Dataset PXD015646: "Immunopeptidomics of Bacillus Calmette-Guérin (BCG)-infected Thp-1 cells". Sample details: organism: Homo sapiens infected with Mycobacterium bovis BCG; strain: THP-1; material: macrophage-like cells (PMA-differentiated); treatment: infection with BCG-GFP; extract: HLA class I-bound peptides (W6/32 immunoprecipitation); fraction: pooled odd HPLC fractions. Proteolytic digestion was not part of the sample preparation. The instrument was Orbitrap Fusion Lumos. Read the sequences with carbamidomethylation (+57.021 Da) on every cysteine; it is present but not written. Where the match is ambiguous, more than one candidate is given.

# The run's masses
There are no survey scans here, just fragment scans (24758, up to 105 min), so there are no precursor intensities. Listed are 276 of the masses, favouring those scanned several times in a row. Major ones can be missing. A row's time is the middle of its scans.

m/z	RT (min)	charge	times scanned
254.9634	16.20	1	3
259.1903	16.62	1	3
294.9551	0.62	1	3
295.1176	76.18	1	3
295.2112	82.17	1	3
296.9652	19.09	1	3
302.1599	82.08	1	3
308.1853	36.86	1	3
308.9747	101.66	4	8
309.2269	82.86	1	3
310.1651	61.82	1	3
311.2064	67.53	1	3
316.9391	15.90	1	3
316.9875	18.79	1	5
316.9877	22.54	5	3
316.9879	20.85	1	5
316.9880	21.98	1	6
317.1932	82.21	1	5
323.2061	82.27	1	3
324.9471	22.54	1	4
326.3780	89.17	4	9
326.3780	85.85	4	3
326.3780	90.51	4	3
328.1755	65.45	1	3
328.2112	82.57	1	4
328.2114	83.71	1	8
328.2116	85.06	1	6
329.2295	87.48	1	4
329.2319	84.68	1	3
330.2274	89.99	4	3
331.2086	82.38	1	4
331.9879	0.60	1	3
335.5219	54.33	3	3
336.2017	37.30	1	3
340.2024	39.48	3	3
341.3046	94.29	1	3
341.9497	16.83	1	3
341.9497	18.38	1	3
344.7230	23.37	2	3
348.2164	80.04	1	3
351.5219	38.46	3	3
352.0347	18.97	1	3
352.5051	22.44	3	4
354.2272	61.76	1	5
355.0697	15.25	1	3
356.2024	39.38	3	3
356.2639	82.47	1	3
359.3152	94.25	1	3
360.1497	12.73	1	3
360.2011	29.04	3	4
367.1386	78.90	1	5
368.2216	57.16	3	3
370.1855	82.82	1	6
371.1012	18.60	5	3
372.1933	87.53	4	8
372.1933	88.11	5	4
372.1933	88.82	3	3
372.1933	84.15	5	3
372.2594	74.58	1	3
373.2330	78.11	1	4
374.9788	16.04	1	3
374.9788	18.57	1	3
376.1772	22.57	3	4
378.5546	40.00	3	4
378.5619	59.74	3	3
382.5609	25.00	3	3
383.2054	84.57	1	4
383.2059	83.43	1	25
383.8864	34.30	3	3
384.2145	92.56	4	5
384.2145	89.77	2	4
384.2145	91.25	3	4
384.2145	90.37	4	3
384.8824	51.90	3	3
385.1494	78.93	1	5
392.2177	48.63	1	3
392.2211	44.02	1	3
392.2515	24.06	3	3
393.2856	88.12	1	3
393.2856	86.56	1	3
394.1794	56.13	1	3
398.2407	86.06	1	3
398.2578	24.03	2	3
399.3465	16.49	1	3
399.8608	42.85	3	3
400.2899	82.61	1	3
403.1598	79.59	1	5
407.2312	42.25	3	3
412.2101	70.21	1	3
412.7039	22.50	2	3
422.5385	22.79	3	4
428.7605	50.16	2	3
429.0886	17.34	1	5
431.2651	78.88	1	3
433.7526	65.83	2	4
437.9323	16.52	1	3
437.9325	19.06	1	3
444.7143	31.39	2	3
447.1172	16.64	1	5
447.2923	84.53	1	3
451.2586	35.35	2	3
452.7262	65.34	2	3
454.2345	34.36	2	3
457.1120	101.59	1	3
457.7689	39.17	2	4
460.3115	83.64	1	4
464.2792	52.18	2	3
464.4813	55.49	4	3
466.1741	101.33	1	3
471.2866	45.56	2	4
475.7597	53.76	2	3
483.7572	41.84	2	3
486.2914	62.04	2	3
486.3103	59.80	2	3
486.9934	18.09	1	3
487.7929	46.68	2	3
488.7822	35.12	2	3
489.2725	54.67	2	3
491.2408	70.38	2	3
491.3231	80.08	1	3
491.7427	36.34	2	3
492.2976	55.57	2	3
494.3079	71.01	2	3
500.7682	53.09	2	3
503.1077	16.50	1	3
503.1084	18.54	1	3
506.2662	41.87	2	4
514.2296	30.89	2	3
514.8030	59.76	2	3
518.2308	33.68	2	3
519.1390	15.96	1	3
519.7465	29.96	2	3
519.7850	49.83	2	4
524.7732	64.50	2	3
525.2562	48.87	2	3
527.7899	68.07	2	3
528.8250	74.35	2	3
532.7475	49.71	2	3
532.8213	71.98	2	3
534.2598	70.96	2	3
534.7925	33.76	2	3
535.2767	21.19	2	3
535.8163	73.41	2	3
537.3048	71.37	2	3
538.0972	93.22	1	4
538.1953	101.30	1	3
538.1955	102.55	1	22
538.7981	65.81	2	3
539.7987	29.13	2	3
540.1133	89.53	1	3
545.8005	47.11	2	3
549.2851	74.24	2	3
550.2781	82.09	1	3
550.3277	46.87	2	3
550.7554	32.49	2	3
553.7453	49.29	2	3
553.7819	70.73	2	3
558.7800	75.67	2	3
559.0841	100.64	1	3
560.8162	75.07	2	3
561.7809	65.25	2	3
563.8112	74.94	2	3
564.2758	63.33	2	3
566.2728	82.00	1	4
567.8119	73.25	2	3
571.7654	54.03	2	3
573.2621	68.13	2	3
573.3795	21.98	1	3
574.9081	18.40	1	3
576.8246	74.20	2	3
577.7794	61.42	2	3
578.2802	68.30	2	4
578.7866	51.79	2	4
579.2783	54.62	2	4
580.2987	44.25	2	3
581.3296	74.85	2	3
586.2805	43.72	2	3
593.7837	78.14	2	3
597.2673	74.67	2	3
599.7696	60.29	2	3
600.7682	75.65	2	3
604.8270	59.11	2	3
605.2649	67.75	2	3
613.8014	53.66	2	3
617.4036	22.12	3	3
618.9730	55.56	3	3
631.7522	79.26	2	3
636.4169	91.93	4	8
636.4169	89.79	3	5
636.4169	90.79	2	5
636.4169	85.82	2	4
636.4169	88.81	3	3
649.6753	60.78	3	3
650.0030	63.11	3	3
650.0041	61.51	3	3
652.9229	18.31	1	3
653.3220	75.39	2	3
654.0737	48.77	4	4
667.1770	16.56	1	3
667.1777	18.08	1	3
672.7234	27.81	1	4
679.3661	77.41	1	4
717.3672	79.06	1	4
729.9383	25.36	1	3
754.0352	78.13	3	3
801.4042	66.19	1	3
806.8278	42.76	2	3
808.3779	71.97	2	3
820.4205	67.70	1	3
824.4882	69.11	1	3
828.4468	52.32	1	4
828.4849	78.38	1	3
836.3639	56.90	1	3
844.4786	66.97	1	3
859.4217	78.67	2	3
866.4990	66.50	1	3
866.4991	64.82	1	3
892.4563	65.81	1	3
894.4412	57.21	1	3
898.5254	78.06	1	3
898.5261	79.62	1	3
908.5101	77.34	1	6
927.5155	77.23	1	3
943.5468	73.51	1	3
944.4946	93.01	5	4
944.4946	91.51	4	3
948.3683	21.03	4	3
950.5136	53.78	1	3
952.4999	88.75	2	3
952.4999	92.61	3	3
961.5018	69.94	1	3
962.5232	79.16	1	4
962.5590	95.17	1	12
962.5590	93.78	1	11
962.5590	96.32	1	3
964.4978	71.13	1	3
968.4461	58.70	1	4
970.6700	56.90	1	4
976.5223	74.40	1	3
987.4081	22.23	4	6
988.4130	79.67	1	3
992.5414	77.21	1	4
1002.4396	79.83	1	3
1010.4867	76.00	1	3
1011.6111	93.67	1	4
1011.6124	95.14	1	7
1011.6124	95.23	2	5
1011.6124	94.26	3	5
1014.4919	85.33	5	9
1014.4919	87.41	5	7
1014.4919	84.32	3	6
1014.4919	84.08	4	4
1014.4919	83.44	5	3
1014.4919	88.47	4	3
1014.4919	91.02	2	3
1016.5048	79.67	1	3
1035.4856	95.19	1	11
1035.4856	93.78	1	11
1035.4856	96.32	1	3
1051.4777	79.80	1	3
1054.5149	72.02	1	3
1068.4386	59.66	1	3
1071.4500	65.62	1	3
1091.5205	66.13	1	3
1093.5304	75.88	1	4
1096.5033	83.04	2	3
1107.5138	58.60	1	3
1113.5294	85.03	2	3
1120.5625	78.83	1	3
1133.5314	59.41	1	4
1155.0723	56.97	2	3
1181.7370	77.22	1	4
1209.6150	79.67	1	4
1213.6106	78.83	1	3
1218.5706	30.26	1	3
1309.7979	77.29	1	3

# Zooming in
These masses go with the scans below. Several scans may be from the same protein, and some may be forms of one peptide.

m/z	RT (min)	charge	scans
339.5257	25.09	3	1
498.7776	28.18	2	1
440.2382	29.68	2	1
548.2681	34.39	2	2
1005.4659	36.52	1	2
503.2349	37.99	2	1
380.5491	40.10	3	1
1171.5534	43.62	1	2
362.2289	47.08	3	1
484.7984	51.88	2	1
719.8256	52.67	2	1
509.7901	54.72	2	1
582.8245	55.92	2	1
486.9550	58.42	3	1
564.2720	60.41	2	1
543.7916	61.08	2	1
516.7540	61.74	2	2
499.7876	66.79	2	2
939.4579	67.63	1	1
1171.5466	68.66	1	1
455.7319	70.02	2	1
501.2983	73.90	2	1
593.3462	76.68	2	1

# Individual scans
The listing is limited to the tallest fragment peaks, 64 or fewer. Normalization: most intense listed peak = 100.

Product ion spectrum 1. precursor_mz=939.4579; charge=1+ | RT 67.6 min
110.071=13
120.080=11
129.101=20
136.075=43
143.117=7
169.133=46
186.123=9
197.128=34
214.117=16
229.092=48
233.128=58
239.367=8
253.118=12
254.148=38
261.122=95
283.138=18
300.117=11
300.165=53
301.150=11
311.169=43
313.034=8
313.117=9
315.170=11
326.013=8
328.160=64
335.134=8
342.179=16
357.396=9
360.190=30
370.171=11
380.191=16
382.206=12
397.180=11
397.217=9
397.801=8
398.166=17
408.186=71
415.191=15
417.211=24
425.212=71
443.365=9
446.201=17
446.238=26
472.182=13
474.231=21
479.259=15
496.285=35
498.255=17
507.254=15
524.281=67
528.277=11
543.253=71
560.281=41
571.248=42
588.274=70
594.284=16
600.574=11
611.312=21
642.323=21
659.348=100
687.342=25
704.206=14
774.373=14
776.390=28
Peptide candidates:
  YPVGGNVSF, probability 99%
Labelled peaks: [(120.080, "imm(F)"), (136.075, "imm(Y)"), (214.117, "int VGG"), (229.092, "int GGN"), (233.128, "a2"), (253.118, "y2"), (254.148, "int PVG"), (261.122, "b2"), (283.138, "int NVS-H2O"), (301.150, "int NVS"), (311.169, "int PVGG"), (328.160, "int VGGN"), (360.190, "b3"), (417.211, "b4"), (425.212, "int PVGGN"), (446.238, "a5"), (474.231, "b5"), (524.281, "int PVGGNV"), (560.281, "a6"), (571.248, "b6-NH3"), (588.274, "b6"), (659.348, "a7"), (687.342, "b7"), (774.373, "b8"), (776.390, "y8")]

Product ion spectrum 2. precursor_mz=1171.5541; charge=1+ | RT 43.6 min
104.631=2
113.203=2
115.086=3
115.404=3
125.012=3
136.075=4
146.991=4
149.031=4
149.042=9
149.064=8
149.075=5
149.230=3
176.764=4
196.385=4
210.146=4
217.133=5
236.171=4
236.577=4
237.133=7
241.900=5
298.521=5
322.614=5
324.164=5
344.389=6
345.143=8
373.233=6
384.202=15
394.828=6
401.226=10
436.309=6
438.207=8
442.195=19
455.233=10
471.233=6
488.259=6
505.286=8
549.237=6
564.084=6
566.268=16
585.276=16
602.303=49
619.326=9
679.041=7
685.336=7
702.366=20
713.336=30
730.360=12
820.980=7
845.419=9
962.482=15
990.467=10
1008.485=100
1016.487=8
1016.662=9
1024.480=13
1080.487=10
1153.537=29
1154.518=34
Peptide candidates:
  FPRSNQPYY, probability 99%
Labelled peaks: [(136.075, "imm(Y)"), (217.133, "a2"), (345.143, "y2"), (373.233, "a3"), (401.226, "b3"), (442.195, "y3"), (455.233, "int PRSN"), (471.233, "b4-NH3"), (488.259, "b4"), (585.276, "b5-NH3"), (602.303, "b5"), (702.366, "a6"), (713.336, "b6-NH3"), (730.360, "b6"), (962.482, "a8"), (990.467, "b8"), (1024.480, "y8"), (1153.537, "precursor-H2O"), (1154.518, "precursor-NH3")]

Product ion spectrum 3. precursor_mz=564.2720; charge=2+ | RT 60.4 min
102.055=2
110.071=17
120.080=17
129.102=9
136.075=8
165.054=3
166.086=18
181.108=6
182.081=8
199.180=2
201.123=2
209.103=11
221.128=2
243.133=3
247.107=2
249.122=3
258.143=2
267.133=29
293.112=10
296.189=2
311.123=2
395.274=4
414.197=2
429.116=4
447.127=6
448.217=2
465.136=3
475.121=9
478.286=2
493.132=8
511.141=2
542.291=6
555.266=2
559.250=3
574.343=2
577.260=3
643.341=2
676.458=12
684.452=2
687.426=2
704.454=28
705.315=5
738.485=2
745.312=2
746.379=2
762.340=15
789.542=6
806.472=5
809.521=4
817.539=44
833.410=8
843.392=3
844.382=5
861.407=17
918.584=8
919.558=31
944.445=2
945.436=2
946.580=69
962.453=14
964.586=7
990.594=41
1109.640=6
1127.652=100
Peptide candidates:
  DGFKEQGVTF, probability 98%
Labelled peaks: [(102.055, "imm(E)"), (120.080, "imm(F)"), (166.086, "y1"), (249.122, "y2-H2O"), (258.143, "int GVT"), (267.133, "y2"), (414.197, "int EQGV"), (448.217, "b4"), (555.266, "precursor-H2O²⁺"), (559.250, "b5-H2O"), (577.260, "b5"), (705.315, "b6"), (745.312, "b7-NH3"), (762.340, "b7"), (833.410, "a8"), (843.392, "b8-H2O"), (844.382, "b8-NH3"), (861.407, "b8"), (944.445, "b9-H2O"), (945.436, "b9-NH3"), (962.453, "b9")]
Probably mixed in: HAIRLLLEY/2 at m/z 564.33, with y1 182.081, b2 209.103, y2 311.123, b4 478.286, b6 704.454, y6 806.472, b7 817.539, y7 919.558, b8 946.580, y8 990.594

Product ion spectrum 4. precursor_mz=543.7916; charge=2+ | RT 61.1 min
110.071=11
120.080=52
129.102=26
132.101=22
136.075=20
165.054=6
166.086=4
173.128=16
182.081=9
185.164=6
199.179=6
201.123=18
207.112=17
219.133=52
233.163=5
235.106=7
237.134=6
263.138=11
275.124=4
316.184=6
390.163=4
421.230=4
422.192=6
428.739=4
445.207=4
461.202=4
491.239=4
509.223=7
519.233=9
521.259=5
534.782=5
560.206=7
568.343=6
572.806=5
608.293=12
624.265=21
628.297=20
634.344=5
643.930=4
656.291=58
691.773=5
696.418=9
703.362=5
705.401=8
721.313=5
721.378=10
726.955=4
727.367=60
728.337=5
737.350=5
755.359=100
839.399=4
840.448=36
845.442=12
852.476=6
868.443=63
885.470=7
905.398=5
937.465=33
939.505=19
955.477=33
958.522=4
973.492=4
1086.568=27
Peptide candidates:
  FSFHHVLSL, probability 99%
Labelled peaks: [(110.071, "imm(H)"), (120.080, "imm(F)"), (132.101, "y1"), (201.123, "y2-H2O"), (207.112, "a2"), (219.133, "y2"), (235.106, "b2"), (237.134, "int HV"), (275.124, "int HH"), (422.192, "int FHH"), (491.239, "a4"), (509.223, "int SFHH"), (519.233, "b4"), (521.259, "int FHHV"), (534.782, "precursor-H2O²⁺"), (568.343, "y5"), (628.297, "a5"), (656.291, "b5"), (705.401, "y6"), (727.367, "a6"), (737.350, "b6-H2O"), (755.359, "b6"), (840.448, "a7"), (852.476, "y7"), (868.443, "b7"), (937.465, "b8-H2O"), (939.505, "y8"), (955.477, "b8"), (1086.568, "precursor")]

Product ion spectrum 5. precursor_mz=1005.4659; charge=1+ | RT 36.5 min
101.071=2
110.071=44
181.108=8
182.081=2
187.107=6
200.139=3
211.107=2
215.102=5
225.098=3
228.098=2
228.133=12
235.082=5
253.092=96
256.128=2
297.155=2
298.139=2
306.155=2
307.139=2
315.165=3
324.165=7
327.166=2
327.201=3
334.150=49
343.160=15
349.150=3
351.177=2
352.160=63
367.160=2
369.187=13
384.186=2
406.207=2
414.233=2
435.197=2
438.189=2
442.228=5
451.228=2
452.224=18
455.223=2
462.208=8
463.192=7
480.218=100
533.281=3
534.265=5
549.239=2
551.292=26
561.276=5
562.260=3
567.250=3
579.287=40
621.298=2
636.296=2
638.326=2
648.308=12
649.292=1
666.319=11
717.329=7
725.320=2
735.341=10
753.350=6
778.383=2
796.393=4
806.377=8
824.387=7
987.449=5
Peptide candidates:
  HDVQVSSAY, probability 99%
Labelled peaks: [(101.071, "imm(Q)"), (110.071, "imm(H)"), (182.081, "y1"), (187.107, "int VS"), (200.139, "int VQ-CO"), (215.102, "int DV"), (225.098, "a2"), (228.133, "int VQ"), (253.092, "b2"), (297.155, "int QVS-H2O"), (315.165, "int QVS"), (324.165, "a3"), (327.201, "int VQV"), (343.160, "int DVQ"), (352.160, "b3"), (414.233, "int VQVS"), (442.228, "int DVQV"), (452.224, "a4"), (462.208, "b4-H2O"), (463.192, "b4-NH3"), (480.218, "b4"), (551.292, "a5"), (561.276, "b5-H2O"), (562.260, "b5-NH3"), (579.287, "b5"), (636.296, "y6-H2O"), (638.326, "a6"), (648.308, "b6-H2O"), (649.292, "b6-NH3"), (666.319, "b6"), (735.341, "b7-H2O"), (753.350, "b7"), (796.393, "a8"), (806.377, "b8-H2O"), (824.387, "b8"), (987.449, "precursor-H2O")]

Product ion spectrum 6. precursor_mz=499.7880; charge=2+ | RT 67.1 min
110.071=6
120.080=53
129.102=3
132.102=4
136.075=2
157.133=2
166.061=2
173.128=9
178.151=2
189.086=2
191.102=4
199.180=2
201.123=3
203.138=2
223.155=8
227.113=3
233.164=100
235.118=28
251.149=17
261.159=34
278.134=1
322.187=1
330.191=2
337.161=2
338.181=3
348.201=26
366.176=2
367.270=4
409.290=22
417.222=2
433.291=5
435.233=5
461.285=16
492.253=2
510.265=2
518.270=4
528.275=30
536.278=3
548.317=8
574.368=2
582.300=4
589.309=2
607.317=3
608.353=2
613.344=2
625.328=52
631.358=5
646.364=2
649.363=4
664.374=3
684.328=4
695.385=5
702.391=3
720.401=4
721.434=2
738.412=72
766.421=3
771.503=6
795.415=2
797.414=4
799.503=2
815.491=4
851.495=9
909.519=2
Peptide candidates:
  FILPHISTA, probability 98%
Labelled peaks: [(110.071, "imm(H)"), (120.080, "imm(F)"), (173.128, "int IS-CO"), (189.086, "int ST"), (191.102, "y2"), (201.123, "int IS"), (233.164, "a2"), (235.118, "int PH"), (261.159, "b2"), (278.134, "y3"), (338.181, "int HIS"), (348.201, "int LPH"), (435.233, "int PHIS"), (461.285, "int ILPH"), (510.265, "y5-H2O"), (528.275, "y5"), (536.278, "int PHIST"), (607.317, "y6-H2O"), (608.353, "b5"), (625.328, "y6"), (720.401, "y7-H2O"), (721.434, "b6"), (738.412, "y7"), (851.495, "y8"), (909.519, "b8")]
Probably mixed in: HLAPYLATL/2 at m/z 499.79, with y1 132.102, b2 251.149, b3 322.187, b5 582.300, b6 695.385, b7 766.421

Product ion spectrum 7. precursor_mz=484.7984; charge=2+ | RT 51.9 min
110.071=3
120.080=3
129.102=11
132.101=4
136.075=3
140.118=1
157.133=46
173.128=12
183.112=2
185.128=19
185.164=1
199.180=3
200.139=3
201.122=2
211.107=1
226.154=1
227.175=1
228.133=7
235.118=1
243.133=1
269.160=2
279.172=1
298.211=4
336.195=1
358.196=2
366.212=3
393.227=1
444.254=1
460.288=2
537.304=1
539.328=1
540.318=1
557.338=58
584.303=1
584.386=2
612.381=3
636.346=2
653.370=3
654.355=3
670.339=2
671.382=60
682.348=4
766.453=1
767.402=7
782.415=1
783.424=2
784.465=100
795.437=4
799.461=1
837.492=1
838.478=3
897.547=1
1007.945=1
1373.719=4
Peptide candidates:
  AIINPRTAL, probability 99%
Labelled peaks: [(132.101, "y1"), (157.133, "a2"), (185.128, "b2"), (199.180, "int II-CO"), (200.139, "int IN-CO"), (227.175, "int II"), (228.133, "int IN"), (279.172, "y5²⁺"), (298.211, "b3"), (336.195, "y6²⁺"), (460.288, "y4"), (539.328, "y5-H2O"), (557.338, "y5"), (653.370, "y6-H2O"), (654.355, "y6-NH3"), (671.382, "y6"), (766.453, "b7"), (784.465, "y7"), (837.492, "b8"), (897.547, "y8")]

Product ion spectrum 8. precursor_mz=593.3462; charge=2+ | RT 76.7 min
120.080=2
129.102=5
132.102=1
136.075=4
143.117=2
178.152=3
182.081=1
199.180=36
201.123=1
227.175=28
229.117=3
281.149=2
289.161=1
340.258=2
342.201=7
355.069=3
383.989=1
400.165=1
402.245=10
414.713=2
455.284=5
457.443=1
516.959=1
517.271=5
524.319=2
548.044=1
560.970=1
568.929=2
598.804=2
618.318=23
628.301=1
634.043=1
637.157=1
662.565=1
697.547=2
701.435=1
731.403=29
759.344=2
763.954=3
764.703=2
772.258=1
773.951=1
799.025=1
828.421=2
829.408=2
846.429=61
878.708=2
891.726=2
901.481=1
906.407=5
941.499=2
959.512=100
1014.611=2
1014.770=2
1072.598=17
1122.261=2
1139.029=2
Peptide candidates:
  ILLDLTDNRL, probability 99%
Labelled peaks: [(132.102, "y1"), (199.180, "a2"), (201.123, "int LD-CO"), (227.175, "b2"), (229.117, "int LD"), (340.258, "b3"), (342.201, "int LLD"), (402.245, "y3"), (414.713, "y7-H2O²⁺"), (455.284, "b4"), (517.271, "y4"), (618.318, "y5"), (731.403, "y6"), (828.421, "y7-H2O"), (829.408, "y7-NH3"), (846.429, "y7"), (941.499, "y8-H2O"), (959.512, "y8"), (1072.598, "y9")]

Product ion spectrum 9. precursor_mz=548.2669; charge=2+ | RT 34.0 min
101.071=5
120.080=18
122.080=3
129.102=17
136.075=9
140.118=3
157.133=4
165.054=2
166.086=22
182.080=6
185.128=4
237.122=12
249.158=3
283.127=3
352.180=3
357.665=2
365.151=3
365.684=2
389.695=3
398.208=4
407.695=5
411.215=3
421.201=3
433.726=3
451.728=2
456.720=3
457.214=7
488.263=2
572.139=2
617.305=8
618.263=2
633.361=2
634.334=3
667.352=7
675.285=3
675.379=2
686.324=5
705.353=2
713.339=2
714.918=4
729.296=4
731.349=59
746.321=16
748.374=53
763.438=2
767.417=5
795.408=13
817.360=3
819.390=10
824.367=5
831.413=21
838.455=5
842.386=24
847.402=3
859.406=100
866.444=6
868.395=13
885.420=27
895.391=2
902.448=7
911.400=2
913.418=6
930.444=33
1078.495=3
Peptide candidates:
  LARM[+15.9949]ENQAF, probability 99%
Labelled peaks: [(101.071, "imm(Q)"), (120.080, "imm(F)"), (157.133, "a2"), (166.086, "y1"), (185.128, "b2"), (237.122, "y2"), (357.665, "b6-NH3²⁺"), (421.201, "b7-H2O²⁺"), (456.720, "b8-H2O²⁺"), (457.214, "b8-NH3²⁺"), (488.263, "b4"), (617.305, "b5"), (667.352, "b6-CH4SO"), (713.339, "b6-H2O"), (731.349, "b6"), (795.408, "b7-CH4SO"), (831.413, "a7"), (842.386, "b7-NH3"), (847.402, "y7-CH4SO"), (859.406, "b7"), (866.444, "b8-CH4SO"), (902.448, "a8"), (911.400, "y7"), (913.418, "b8-NH3"), (930.444, "b8")]

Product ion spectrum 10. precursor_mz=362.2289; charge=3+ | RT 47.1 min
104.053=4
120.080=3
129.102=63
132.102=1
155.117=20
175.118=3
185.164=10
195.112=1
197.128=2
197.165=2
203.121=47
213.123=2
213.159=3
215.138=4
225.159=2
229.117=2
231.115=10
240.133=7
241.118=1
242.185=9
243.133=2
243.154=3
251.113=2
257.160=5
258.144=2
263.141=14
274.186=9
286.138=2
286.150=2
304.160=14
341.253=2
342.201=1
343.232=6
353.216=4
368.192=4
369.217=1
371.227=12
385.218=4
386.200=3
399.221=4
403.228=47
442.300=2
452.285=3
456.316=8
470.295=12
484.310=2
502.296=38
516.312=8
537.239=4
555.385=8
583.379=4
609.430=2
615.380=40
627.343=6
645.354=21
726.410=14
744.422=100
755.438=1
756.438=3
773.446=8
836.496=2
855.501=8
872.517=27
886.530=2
Peptide candidates:
  VLKEIVERV, probability 99%
Labelled peaks: [(185.164, "a2"), (213.159, "b2"), (215.138, "int EI-CO"), (229.117, "int VE"), (240.133, "int KE-H2O"), (242.185, "int LK"), (243.133, "int EI"), (257.160, "y2-NH3"), (258.144, "int KE"), (274.186, "y2"), (286.150, "int ER"), (341.253, "b3"), (342.201, "int EIV"), (353.216, "int LKE-H2O"), (371.227, "int LKE"), (385.218, "y3-H2O"), (386.200, "y3-NH3"), (403.228, "y3"), (442.300, "a4"), (452.285, "b4-H2O"), (470.295, "b4"), (484.310, "int LKEI"), (502.296, "y4"), (555.385, "a5"), (583.379, "b5"), (615.380, "y5"), (726.410, "y6-H2O"), (744.422, "y6"), (872.517, "y7")]

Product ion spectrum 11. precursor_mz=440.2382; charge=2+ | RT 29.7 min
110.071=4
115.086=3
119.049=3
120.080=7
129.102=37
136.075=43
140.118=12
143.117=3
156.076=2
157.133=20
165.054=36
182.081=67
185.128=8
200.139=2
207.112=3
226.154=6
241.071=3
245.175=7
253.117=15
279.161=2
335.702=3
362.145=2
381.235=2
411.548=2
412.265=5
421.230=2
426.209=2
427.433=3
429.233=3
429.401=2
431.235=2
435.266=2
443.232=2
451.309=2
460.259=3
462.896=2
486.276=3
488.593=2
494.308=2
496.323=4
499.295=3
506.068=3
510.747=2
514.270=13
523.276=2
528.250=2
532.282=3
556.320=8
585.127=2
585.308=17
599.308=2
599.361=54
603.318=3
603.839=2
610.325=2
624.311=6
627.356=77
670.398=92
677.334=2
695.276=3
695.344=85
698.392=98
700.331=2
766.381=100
Peptide candidates:
  LAARSGAAY, probability 99%
Labelled peaks: [(136.075, "imm(Y)"), (157.133, "a2"), (182.081, "y1"), (185.128, "b2"), (253.117, "y2"), (412.265, "b4"), (431.235, "precursor-H2O²⁺"), (499.295, "b5"), (556.320, "b6"), (599.361, "a7"), (610.325, "b7-NH3"), (624.311, "y6"), (627.356, "b7"), (670.398, "a8"), (677.334, "y7-H2O"), (695.344, "y7"), (698.392, "b8"), (766.381, "y8")]

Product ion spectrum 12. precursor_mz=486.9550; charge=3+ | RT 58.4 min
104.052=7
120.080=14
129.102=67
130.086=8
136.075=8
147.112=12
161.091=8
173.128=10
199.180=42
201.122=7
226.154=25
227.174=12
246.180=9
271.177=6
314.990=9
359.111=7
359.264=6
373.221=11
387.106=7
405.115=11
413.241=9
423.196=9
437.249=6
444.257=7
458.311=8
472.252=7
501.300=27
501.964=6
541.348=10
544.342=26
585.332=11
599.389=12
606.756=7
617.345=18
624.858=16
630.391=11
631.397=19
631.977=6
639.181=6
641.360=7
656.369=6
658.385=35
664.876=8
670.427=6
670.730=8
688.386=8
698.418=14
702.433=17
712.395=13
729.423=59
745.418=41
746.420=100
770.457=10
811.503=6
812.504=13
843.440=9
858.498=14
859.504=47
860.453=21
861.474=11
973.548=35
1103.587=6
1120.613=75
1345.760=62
Peptide candidates:
  IPKFLMANGQLVK, probability 99%
Labelled peaks: [(104.052, "imm(M)"), (120.080, "imm(F)"), (129.102, "y1-H2O"), (130.086, "y1-NH3"), (147.112, "y1"), (246.180, "y2"), (359.264, "y3"), (373.221, "int PKF"), (544.342, "y5"), (599.389, "b5"), (617.345, "int PKFLM"), (624.858, "y11²⁺"), (641.360, "y6-NH3"), (658.385, "y6"), (664.876, "y12-NH3²⁺"), (688.386, "int PKFLMA"), (712.395, "y7-NH3"), (729.423, "y7"), (843.440, "y8-NH3"), (973.548, "y9"), (1103.587, "y10-NH3"), (1120.613, "y10"), (1345.760, "y12")]
Probably mixed in: ILDSRLIAA/2 at m/z 486.30, with y2 161.091, b2 227.174, b5 585.332, y6 630.391, b6 698.418, y7 745.418, b7 811.503, y8 858.498

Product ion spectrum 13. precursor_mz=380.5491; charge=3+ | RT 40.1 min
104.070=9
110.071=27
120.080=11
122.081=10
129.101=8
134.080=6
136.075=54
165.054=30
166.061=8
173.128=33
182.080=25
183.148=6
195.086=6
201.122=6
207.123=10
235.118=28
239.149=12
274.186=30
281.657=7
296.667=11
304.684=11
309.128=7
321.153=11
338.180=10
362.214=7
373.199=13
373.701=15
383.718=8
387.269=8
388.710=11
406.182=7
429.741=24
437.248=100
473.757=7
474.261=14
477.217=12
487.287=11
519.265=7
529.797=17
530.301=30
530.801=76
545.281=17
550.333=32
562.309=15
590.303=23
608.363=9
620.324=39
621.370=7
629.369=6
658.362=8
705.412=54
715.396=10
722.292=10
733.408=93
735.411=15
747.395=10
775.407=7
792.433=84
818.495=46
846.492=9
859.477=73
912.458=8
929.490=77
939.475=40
Peptide candidates:
  LPHGNALVRY, probability 99%
Labelled peaks: [(110.071, "imm(H)"), (136.075, "imm(Y)"), (182.080, "y1"), (183.148, "a2"), (309.128, "int HGN"), (321.153, "y2-NH3"), (338.180, "y2"), (406.182, "int PHGN"), (437.248, "y3"), (477.217, "int PHGNA"), (519.265, "b5"), (550.333, "y4"), (562.309, "a6"), (590.303, "b6"), (621.370, "y5"), (735.411, "y6"), (775.407, "y7-NH3"), (792.433, "y7"), (912.458, "y8-NH3"), (929.490, "y8")]

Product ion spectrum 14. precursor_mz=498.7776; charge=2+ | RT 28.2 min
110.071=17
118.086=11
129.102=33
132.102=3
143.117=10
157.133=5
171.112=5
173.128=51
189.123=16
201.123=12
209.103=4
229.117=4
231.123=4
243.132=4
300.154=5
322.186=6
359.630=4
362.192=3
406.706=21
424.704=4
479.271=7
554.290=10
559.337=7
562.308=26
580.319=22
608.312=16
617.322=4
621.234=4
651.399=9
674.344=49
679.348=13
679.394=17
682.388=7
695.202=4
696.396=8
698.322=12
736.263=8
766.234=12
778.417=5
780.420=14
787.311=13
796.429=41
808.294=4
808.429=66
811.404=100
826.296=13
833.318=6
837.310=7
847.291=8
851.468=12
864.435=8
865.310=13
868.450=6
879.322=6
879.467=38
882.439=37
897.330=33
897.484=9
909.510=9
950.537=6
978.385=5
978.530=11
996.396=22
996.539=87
Peptide candidates:
  SLNKHVEAV, probability 99%
Labelled peaks: [(110.071, "imm(H)"), (118.086, "y1"), (171.112, "y2-H2O"), (173.128, "a2"), (189.123, "y2"), (201.123, "b2"), (300.154, "y3-H2O"), (479.271, "int NKHV"), (554.290, "y5"), (562.308, "b5-H2O"), (580.319, "b5"), (682.388, "y6"), (778.417, "y7-H2O"), (796.429, "y7"), (808.429, "b7"), (851.468, "a8"), (879.467, "b8"), (909.510, "y8"), (996.539, "precursor")]
Probably mixed in: LAHGERAEL/2 at m/z 498.27, with y1 132.102, b3 322.186, y5 617.322, y6 674.344, y7 811.404, b8 864.435, y8 882.439

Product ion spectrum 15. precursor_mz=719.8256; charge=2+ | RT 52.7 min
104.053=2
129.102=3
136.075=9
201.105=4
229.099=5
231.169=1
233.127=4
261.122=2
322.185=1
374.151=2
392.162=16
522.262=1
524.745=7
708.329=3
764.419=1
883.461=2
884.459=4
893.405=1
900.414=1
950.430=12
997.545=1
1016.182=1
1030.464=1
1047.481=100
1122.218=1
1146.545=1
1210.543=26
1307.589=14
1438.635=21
Peptide candidates:
  MPYPGGQGEAERF, probability 99%
Labelled peaks: [(104.053, "imm(M)"), (136.075, "imm(Y)"), (201.105, "a2"), (229.099, "b2"), (233.127, "int PY-CO"), (261.122, "int PY"), (322.185, "y2"), (374.151, "b3-H2O"), (392.162, "b3"), (522.262, "y4"), (708.329, "y6"), (893.405, "y8"), (950.430, "y9"), (1030.464, "y10-NH3"), (1047.481, "y10"), (1210.543, "y11"), (1307.589, "y12"), (1438.635, "precursor")]

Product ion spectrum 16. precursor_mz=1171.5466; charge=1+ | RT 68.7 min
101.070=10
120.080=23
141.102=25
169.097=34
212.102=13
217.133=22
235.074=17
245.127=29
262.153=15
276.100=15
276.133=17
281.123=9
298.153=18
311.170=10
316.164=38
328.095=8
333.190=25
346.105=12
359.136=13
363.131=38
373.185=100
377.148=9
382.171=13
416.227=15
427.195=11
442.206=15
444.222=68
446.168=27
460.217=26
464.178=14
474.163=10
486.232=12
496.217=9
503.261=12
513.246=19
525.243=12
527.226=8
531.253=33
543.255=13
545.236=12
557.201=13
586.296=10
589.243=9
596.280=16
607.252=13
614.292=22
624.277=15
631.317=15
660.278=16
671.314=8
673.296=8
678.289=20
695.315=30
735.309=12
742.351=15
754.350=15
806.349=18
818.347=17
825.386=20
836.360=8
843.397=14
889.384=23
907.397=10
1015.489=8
Peptide candidates:
  APFQSM[+15.9949]QTVF, probability 99%
Labelled peaks: [(101.070, "imm(Q)"), (120.080, "imm(F)"), (141.102, "a2"), (169.097, "b2"), (316.164, "b3"), (359.136, "int M[+15.9949]QT-H2O"), (363.131, "int QSM[+15.9949]"), (373.185, "int PFQ"), (377.148, "int M[+15.9949]QT"), (416.227, "a4"), (444.222, "b4"), (460.217, "int PFQS"), (464.178, "int SM[+15.9949]QT"), (503.261, "a5"), (513.246, "b5-H2O"), (531.253, "b5"), (607.252, "int PFQSM[+15.9949]"), (614.292, "b6-CH4SO"), (660.278, "b6-H2O"), (678.289, "b6"), (735.309, "int PFQSM[+15.9949]Q"), (742.351, "b7-CH4SO"), (806.349, "b7"), (843.397, "b8-CH4SO"), (889.384, "b8-H2O"), (907.397, "b8")]

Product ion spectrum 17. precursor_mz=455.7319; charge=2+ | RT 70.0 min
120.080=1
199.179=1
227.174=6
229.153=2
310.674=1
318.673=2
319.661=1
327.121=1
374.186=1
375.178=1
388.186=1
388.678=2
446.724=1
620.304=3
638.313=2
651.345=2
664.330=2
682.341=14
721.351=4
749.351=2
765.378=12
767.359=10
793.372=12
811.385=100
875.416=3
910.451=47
Peptide candidates: unknown

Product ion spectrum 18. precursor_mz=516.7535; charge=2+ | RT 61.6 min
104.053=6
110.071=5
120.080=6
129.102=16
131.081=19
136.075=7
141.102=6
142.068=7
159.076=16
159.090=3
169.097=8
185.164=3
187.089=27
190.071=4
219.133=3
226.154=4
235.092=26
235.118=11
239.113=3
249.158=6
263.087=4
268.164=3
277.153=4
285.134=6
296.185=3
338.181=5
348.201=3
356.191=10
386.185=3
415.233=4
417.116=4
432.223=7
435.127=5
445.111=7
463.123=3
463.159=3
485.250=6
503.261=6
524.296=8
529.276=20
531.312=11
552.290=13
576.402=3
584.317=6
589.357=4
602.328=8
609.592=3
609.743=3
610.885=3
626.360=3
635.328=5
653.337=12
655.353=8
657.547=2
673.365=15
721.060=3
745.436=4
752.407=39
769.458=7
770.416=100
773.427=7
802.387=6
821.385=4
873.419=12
Peptide candidates:
  MMPAVFHTV, probability 99%
Labelled peaks: [(104.053, "imm(M)"), (110.071, "imm(H)"), (120.080, "imm(F)"), (141.102, "int PA-CO"), (169.097, "int PA"), (219.133, "y2"), (235.092, "a2"), (239.113, "int HT"), (263.087, "b2"), (268.164, "int PAV"), (285.134, "int FH"), (338.181, "y3-H2O"), (356.191, "y3"), (415.233, "int PAVF"), (485.250, "y4-H2O"), (503.261, "y4"), (552.290, "int PAVFH"), (584.317, "y5-H2O"), (602.328, "y5"), (653.337, "int PAVFHT"), (655.353, "y6-H2O"), (673.365, "y6"), (752.407, "y7-H2O"), (770.416, "y7")]

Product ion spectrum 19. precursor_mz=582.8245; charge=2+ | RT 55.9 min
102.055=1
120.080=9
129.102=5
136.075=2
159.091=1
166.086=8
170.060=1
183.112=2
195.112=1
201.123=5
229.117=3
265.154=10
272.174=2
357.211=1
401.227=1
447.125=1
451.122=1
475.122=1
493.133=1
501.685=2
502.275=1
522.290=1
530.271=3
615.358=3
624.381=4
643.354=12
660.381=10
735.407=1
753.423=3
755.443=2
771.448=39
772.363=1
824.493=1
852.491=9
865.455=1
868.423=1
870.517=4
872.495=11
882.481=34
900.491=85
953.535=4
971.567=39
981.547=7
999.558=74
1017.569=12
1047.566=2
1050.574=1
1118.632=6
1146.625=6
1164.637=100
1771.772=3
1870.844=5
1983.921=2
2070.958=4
Peptide candidates:
  FPRELKEVF, probability 99%
Labelled peaks: [(102.055, "imm(E)"), (120.080, "imm(F)"), (166.086, "y1"), (201.123, "int EV-CO"), (229.117, "int EV"), (265.154, "y2"), (357.211, "int KEV"), (401.227, "b3"), (502.275, "a4"), (522.290, "y4"), (530.271, "b4"), (615.358, "a5"), (624.381, "int PRELK"), (643.354, "b5"), (753.423, "int PRELKE"), (771.448, "b6"), (872.495, "a7"), (882.481, "b7-H2O"), (900.491, "b7"), (971.567, "a8"), (981.547, "b8-H2O"), (999.558, "b8"), (1017.569, "y8"), (1164.637, "precursor")]

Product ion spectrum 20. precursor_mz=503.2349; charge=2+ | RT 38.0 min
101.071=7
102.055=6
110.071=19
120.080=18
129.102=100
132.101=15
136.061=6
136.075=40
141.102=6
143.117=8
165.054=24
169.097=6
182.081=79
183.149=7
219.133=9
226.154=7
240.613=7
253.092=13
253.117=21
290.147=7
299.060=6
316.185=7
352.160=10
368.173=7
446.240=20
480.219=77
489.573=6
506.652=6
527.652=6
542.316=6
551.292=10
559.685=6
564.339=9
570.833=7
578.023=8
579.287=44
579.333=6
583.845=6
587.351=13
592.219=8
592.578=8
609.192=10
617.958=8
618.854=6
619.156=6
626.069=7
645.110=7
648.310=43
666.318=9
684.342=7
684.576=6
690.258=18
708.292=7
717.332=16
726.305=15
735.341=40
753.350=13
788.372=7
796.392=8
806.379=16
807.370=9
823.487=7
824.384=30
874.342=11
Same neutral mass as scan 5, at another charge. Shared peaks include that scan's b2, b3, b4, b5, b6, b7, b8 and y1.
Peptide candidates:
  HDVQVSSAY, probability 99%
Labelled peaks: [(101.071, "imm(Q)"), (110.071, "imm(H)"), (136.075, "imm(Y)"), (182.081, "y1"), (240.613, "b4²⁺"), (253.092, "b2"), (253.117, "y2"), (290.147, "b5²⁺"), (352.160, "b3"), (368.173, "b7-H2O²⁺"), (480.219, "b4"), (551.292, "a5"), (579.287, "b5"), (648.310, "b6-H2O"), (666.318, "b6"), (735.341, "b7-H2O"), (753.350, "b7"), (796.392, "a8"), (806.379, "b8-H2O"), (824.384, "b8")]

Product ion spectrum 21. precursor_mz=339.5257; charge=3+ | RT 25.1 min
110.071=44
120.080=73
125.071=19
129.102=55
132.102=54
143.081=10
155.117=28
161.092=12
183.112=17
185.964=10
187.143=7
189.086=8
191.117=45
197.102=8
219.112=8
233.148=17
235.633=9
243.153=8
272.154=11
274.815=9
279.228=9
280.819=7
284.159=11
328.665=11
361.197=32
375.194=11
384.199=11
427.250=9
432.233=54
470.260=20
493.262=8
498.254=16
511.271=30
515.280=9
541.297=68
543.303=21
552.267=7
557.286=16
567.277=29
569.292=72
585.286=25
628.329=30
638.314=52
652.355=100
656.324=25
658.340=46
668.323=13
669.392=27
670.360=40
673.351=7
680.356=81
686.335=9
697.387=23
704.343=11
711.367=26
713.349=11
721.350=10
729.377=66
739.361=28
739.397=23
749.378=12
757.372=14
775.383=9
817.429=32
Peptide candidates:
  KAFGRHSTL, probability 99%
Labelled peaks: [(110.071, "imm(H)"), (120.080, "imm(F)"), (132.102, "y1"), (183.112, "b2-NH3"), (233.148, "y2"), (272.154, "b5-NH3²⁺"), (361.197, "int FGR"), (384.199, "b7-NH3²⁺"), (432.233, "int AFGR"), (498.254, "int FGRH"), (543.303, "b5-NH3"), (652.355, "y6-H2O"), (669.392, "a6"), (670.360, "y6"), (680.356, "b6-NH3"), (697.387, "b6"), (817.429, "y7")]

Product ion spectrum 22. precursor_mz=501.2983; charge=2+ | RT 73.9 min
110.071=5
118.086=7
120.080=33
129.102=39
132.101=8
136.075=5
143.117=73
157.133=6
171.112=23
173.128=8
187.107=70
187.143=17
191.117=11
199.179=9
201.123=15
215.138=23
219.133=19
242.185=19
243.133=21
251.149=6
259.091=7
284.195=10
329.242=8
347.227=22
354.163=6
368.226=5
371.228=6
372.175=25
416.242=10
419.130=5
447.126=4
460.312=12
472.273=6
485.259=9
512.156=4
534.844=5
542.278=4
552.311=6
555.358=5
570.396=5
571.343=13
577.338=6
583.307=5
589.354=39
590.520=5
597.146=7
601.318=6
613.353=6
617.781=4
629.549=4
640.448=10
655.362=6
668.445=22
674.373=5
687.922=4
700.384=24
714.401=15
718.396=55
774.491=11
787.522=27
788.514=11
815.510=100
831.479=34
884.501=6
Peptide candidates:
  GLLEELKTV, probability 99%
Labelled peaks: [(118.086, "y1"), (143.117, "a2"), (171.112, "b2"), (201.123, "y2-H2O"), (219.133, "y2"), (284.195, "b3"), (347.227, "y3"), (354.163, "int LEE-H2O"), (371.228, "int ELK"), (372.175, "int LEE"), (416.242, "y7²⁺"), (460.312, "y4"), (472.273, "int ELKT"), (485.259, "int LLEE"), (542.278, "b5"), (571.343, "y5-H2O"), (589.354, "y5"), (655.362, "b6"), (700.384, "y6-H2O"), (718.396, "y6"), (831.479, "y7"), (884.501, "b8")]

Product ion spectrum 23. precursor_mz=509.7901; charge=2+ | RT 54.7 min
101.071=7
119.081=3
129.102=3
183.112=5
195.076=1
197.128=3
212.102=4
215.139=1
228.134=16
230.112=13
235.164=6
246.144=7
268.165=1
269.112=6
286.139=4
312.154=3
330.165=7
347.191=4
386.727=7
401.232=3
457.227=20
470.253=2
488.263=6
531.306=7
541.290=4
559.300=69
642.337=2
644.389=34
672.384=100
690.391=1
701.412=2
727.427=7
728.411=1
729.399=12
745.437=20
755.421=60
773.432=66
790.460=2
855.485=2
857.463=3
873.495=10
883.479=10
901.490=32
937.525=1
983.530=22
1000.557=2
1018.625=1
Peptide candidates:
  RLMSALTQV, probability 99%
Labelled peaks: [(101.071, "imm(Q)"), (197.128, "int LT-H2O"), (212.102, "int TQ-H2O"), (215.139, "int LT"), (228.134, "y2-H2O"), (230.112, "int TQ"), (246.144, "y2"), (330.165, "y3-NH3"), (347.191, "y3"), (401.232, "b3"), (470.253, "b4-H2O"), (488.263, "b4"), (531.306, "a5"), (541.290, "b5-H2O"), (559.300, "b5"), (644.389, "a6"), (672.384, "b6"), (745.437, "a7"), (755.421, "b7-H2O"), (773.432, "b7"), (873.495, "a8"), (883.479, "b8-H2O"), (901.490, "b8")]

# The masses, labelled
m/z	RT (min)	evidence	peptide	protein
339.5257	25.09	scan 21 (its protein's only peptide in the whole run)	KAFGRHSTL	ZNF789 (rests on one peptide)
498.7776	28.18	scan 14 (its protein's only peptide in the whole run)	SLNKHVEAV	SGTA (rests on one peptide)
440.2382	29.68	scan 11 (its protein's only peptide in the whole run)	LAARSGAAY	TSPAN10 (rests on one peptide)
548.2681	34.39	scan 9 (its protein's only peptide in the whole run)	LARM[+15.9949]ENQAF	TRAM2 (rests on one peptide)
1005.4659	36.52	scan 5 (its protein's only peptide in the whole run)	HDVQVSSAY	TPD52L2 (rests on one peptide)
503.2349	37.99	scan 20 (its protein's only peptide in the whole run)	HDVQVSSAY	TPD52L2 (rests on one peptide)
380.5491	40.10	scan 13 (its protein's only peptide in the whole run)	LPHGNALVRY	TNRC6A (rests on one peptide)
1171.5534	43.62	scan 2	FPRSNQPYY	CAPRIN1
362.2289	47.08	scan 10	VLKEIVERV	CAPRIN1
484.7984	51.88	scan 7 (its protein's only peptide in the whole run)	AIINPRTAL	ZCCHC14 (rests on one peptide)
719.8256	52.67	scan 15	MPYPGGQGEAERF	BCL9L
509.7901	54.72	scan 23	RLMSALTQV	RASAL2
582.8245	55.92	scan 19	FPRELKEVF	RASAL2 (or a close relative)
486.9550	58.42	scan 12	IPKFLMANGQLVK	GDI2 (or a close relative)
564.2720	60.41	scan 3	DGFKEQGVTF	FASN
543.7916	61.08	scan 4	FSFHHVLSL	ITGB7
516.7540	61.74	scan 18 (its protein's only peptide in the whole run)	MMPAVFHTV	RB1CC1 (rests on one peptide)
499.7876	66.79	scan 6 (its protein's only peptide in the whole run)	FILPHISTA	CIAO3 (rests on one peptide)
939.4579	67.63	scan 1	YPVGGNVSF	C2
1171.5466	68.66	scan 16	APFQSM[+15.9949]QTVF	CAPRIN1
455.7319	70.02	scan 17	unknown	-
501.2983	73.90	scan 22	GLLEELKTV	GCN1
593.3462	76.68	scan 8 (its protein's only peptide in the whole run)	ILLDLTDNRL	CD109 (rests on one peptide)

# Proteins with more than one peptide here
- Scans 2, 10 and 16: 3 peptides of Caprin-1 (CAPRIN1, Q14444, Homo sapiens). These scans cover residues 232-240, 511-520 and 597-605 of its 709 residues.
- Scans 19 and 23: 2 peptides of Ras GTPase-activating protein nGAP (RASAL2, Q9UJF2, Homo sapiens). These scans cover residues 445-453 and 1098-1106 of its 1139 residues. 1 of the peptides could also come from a close relative.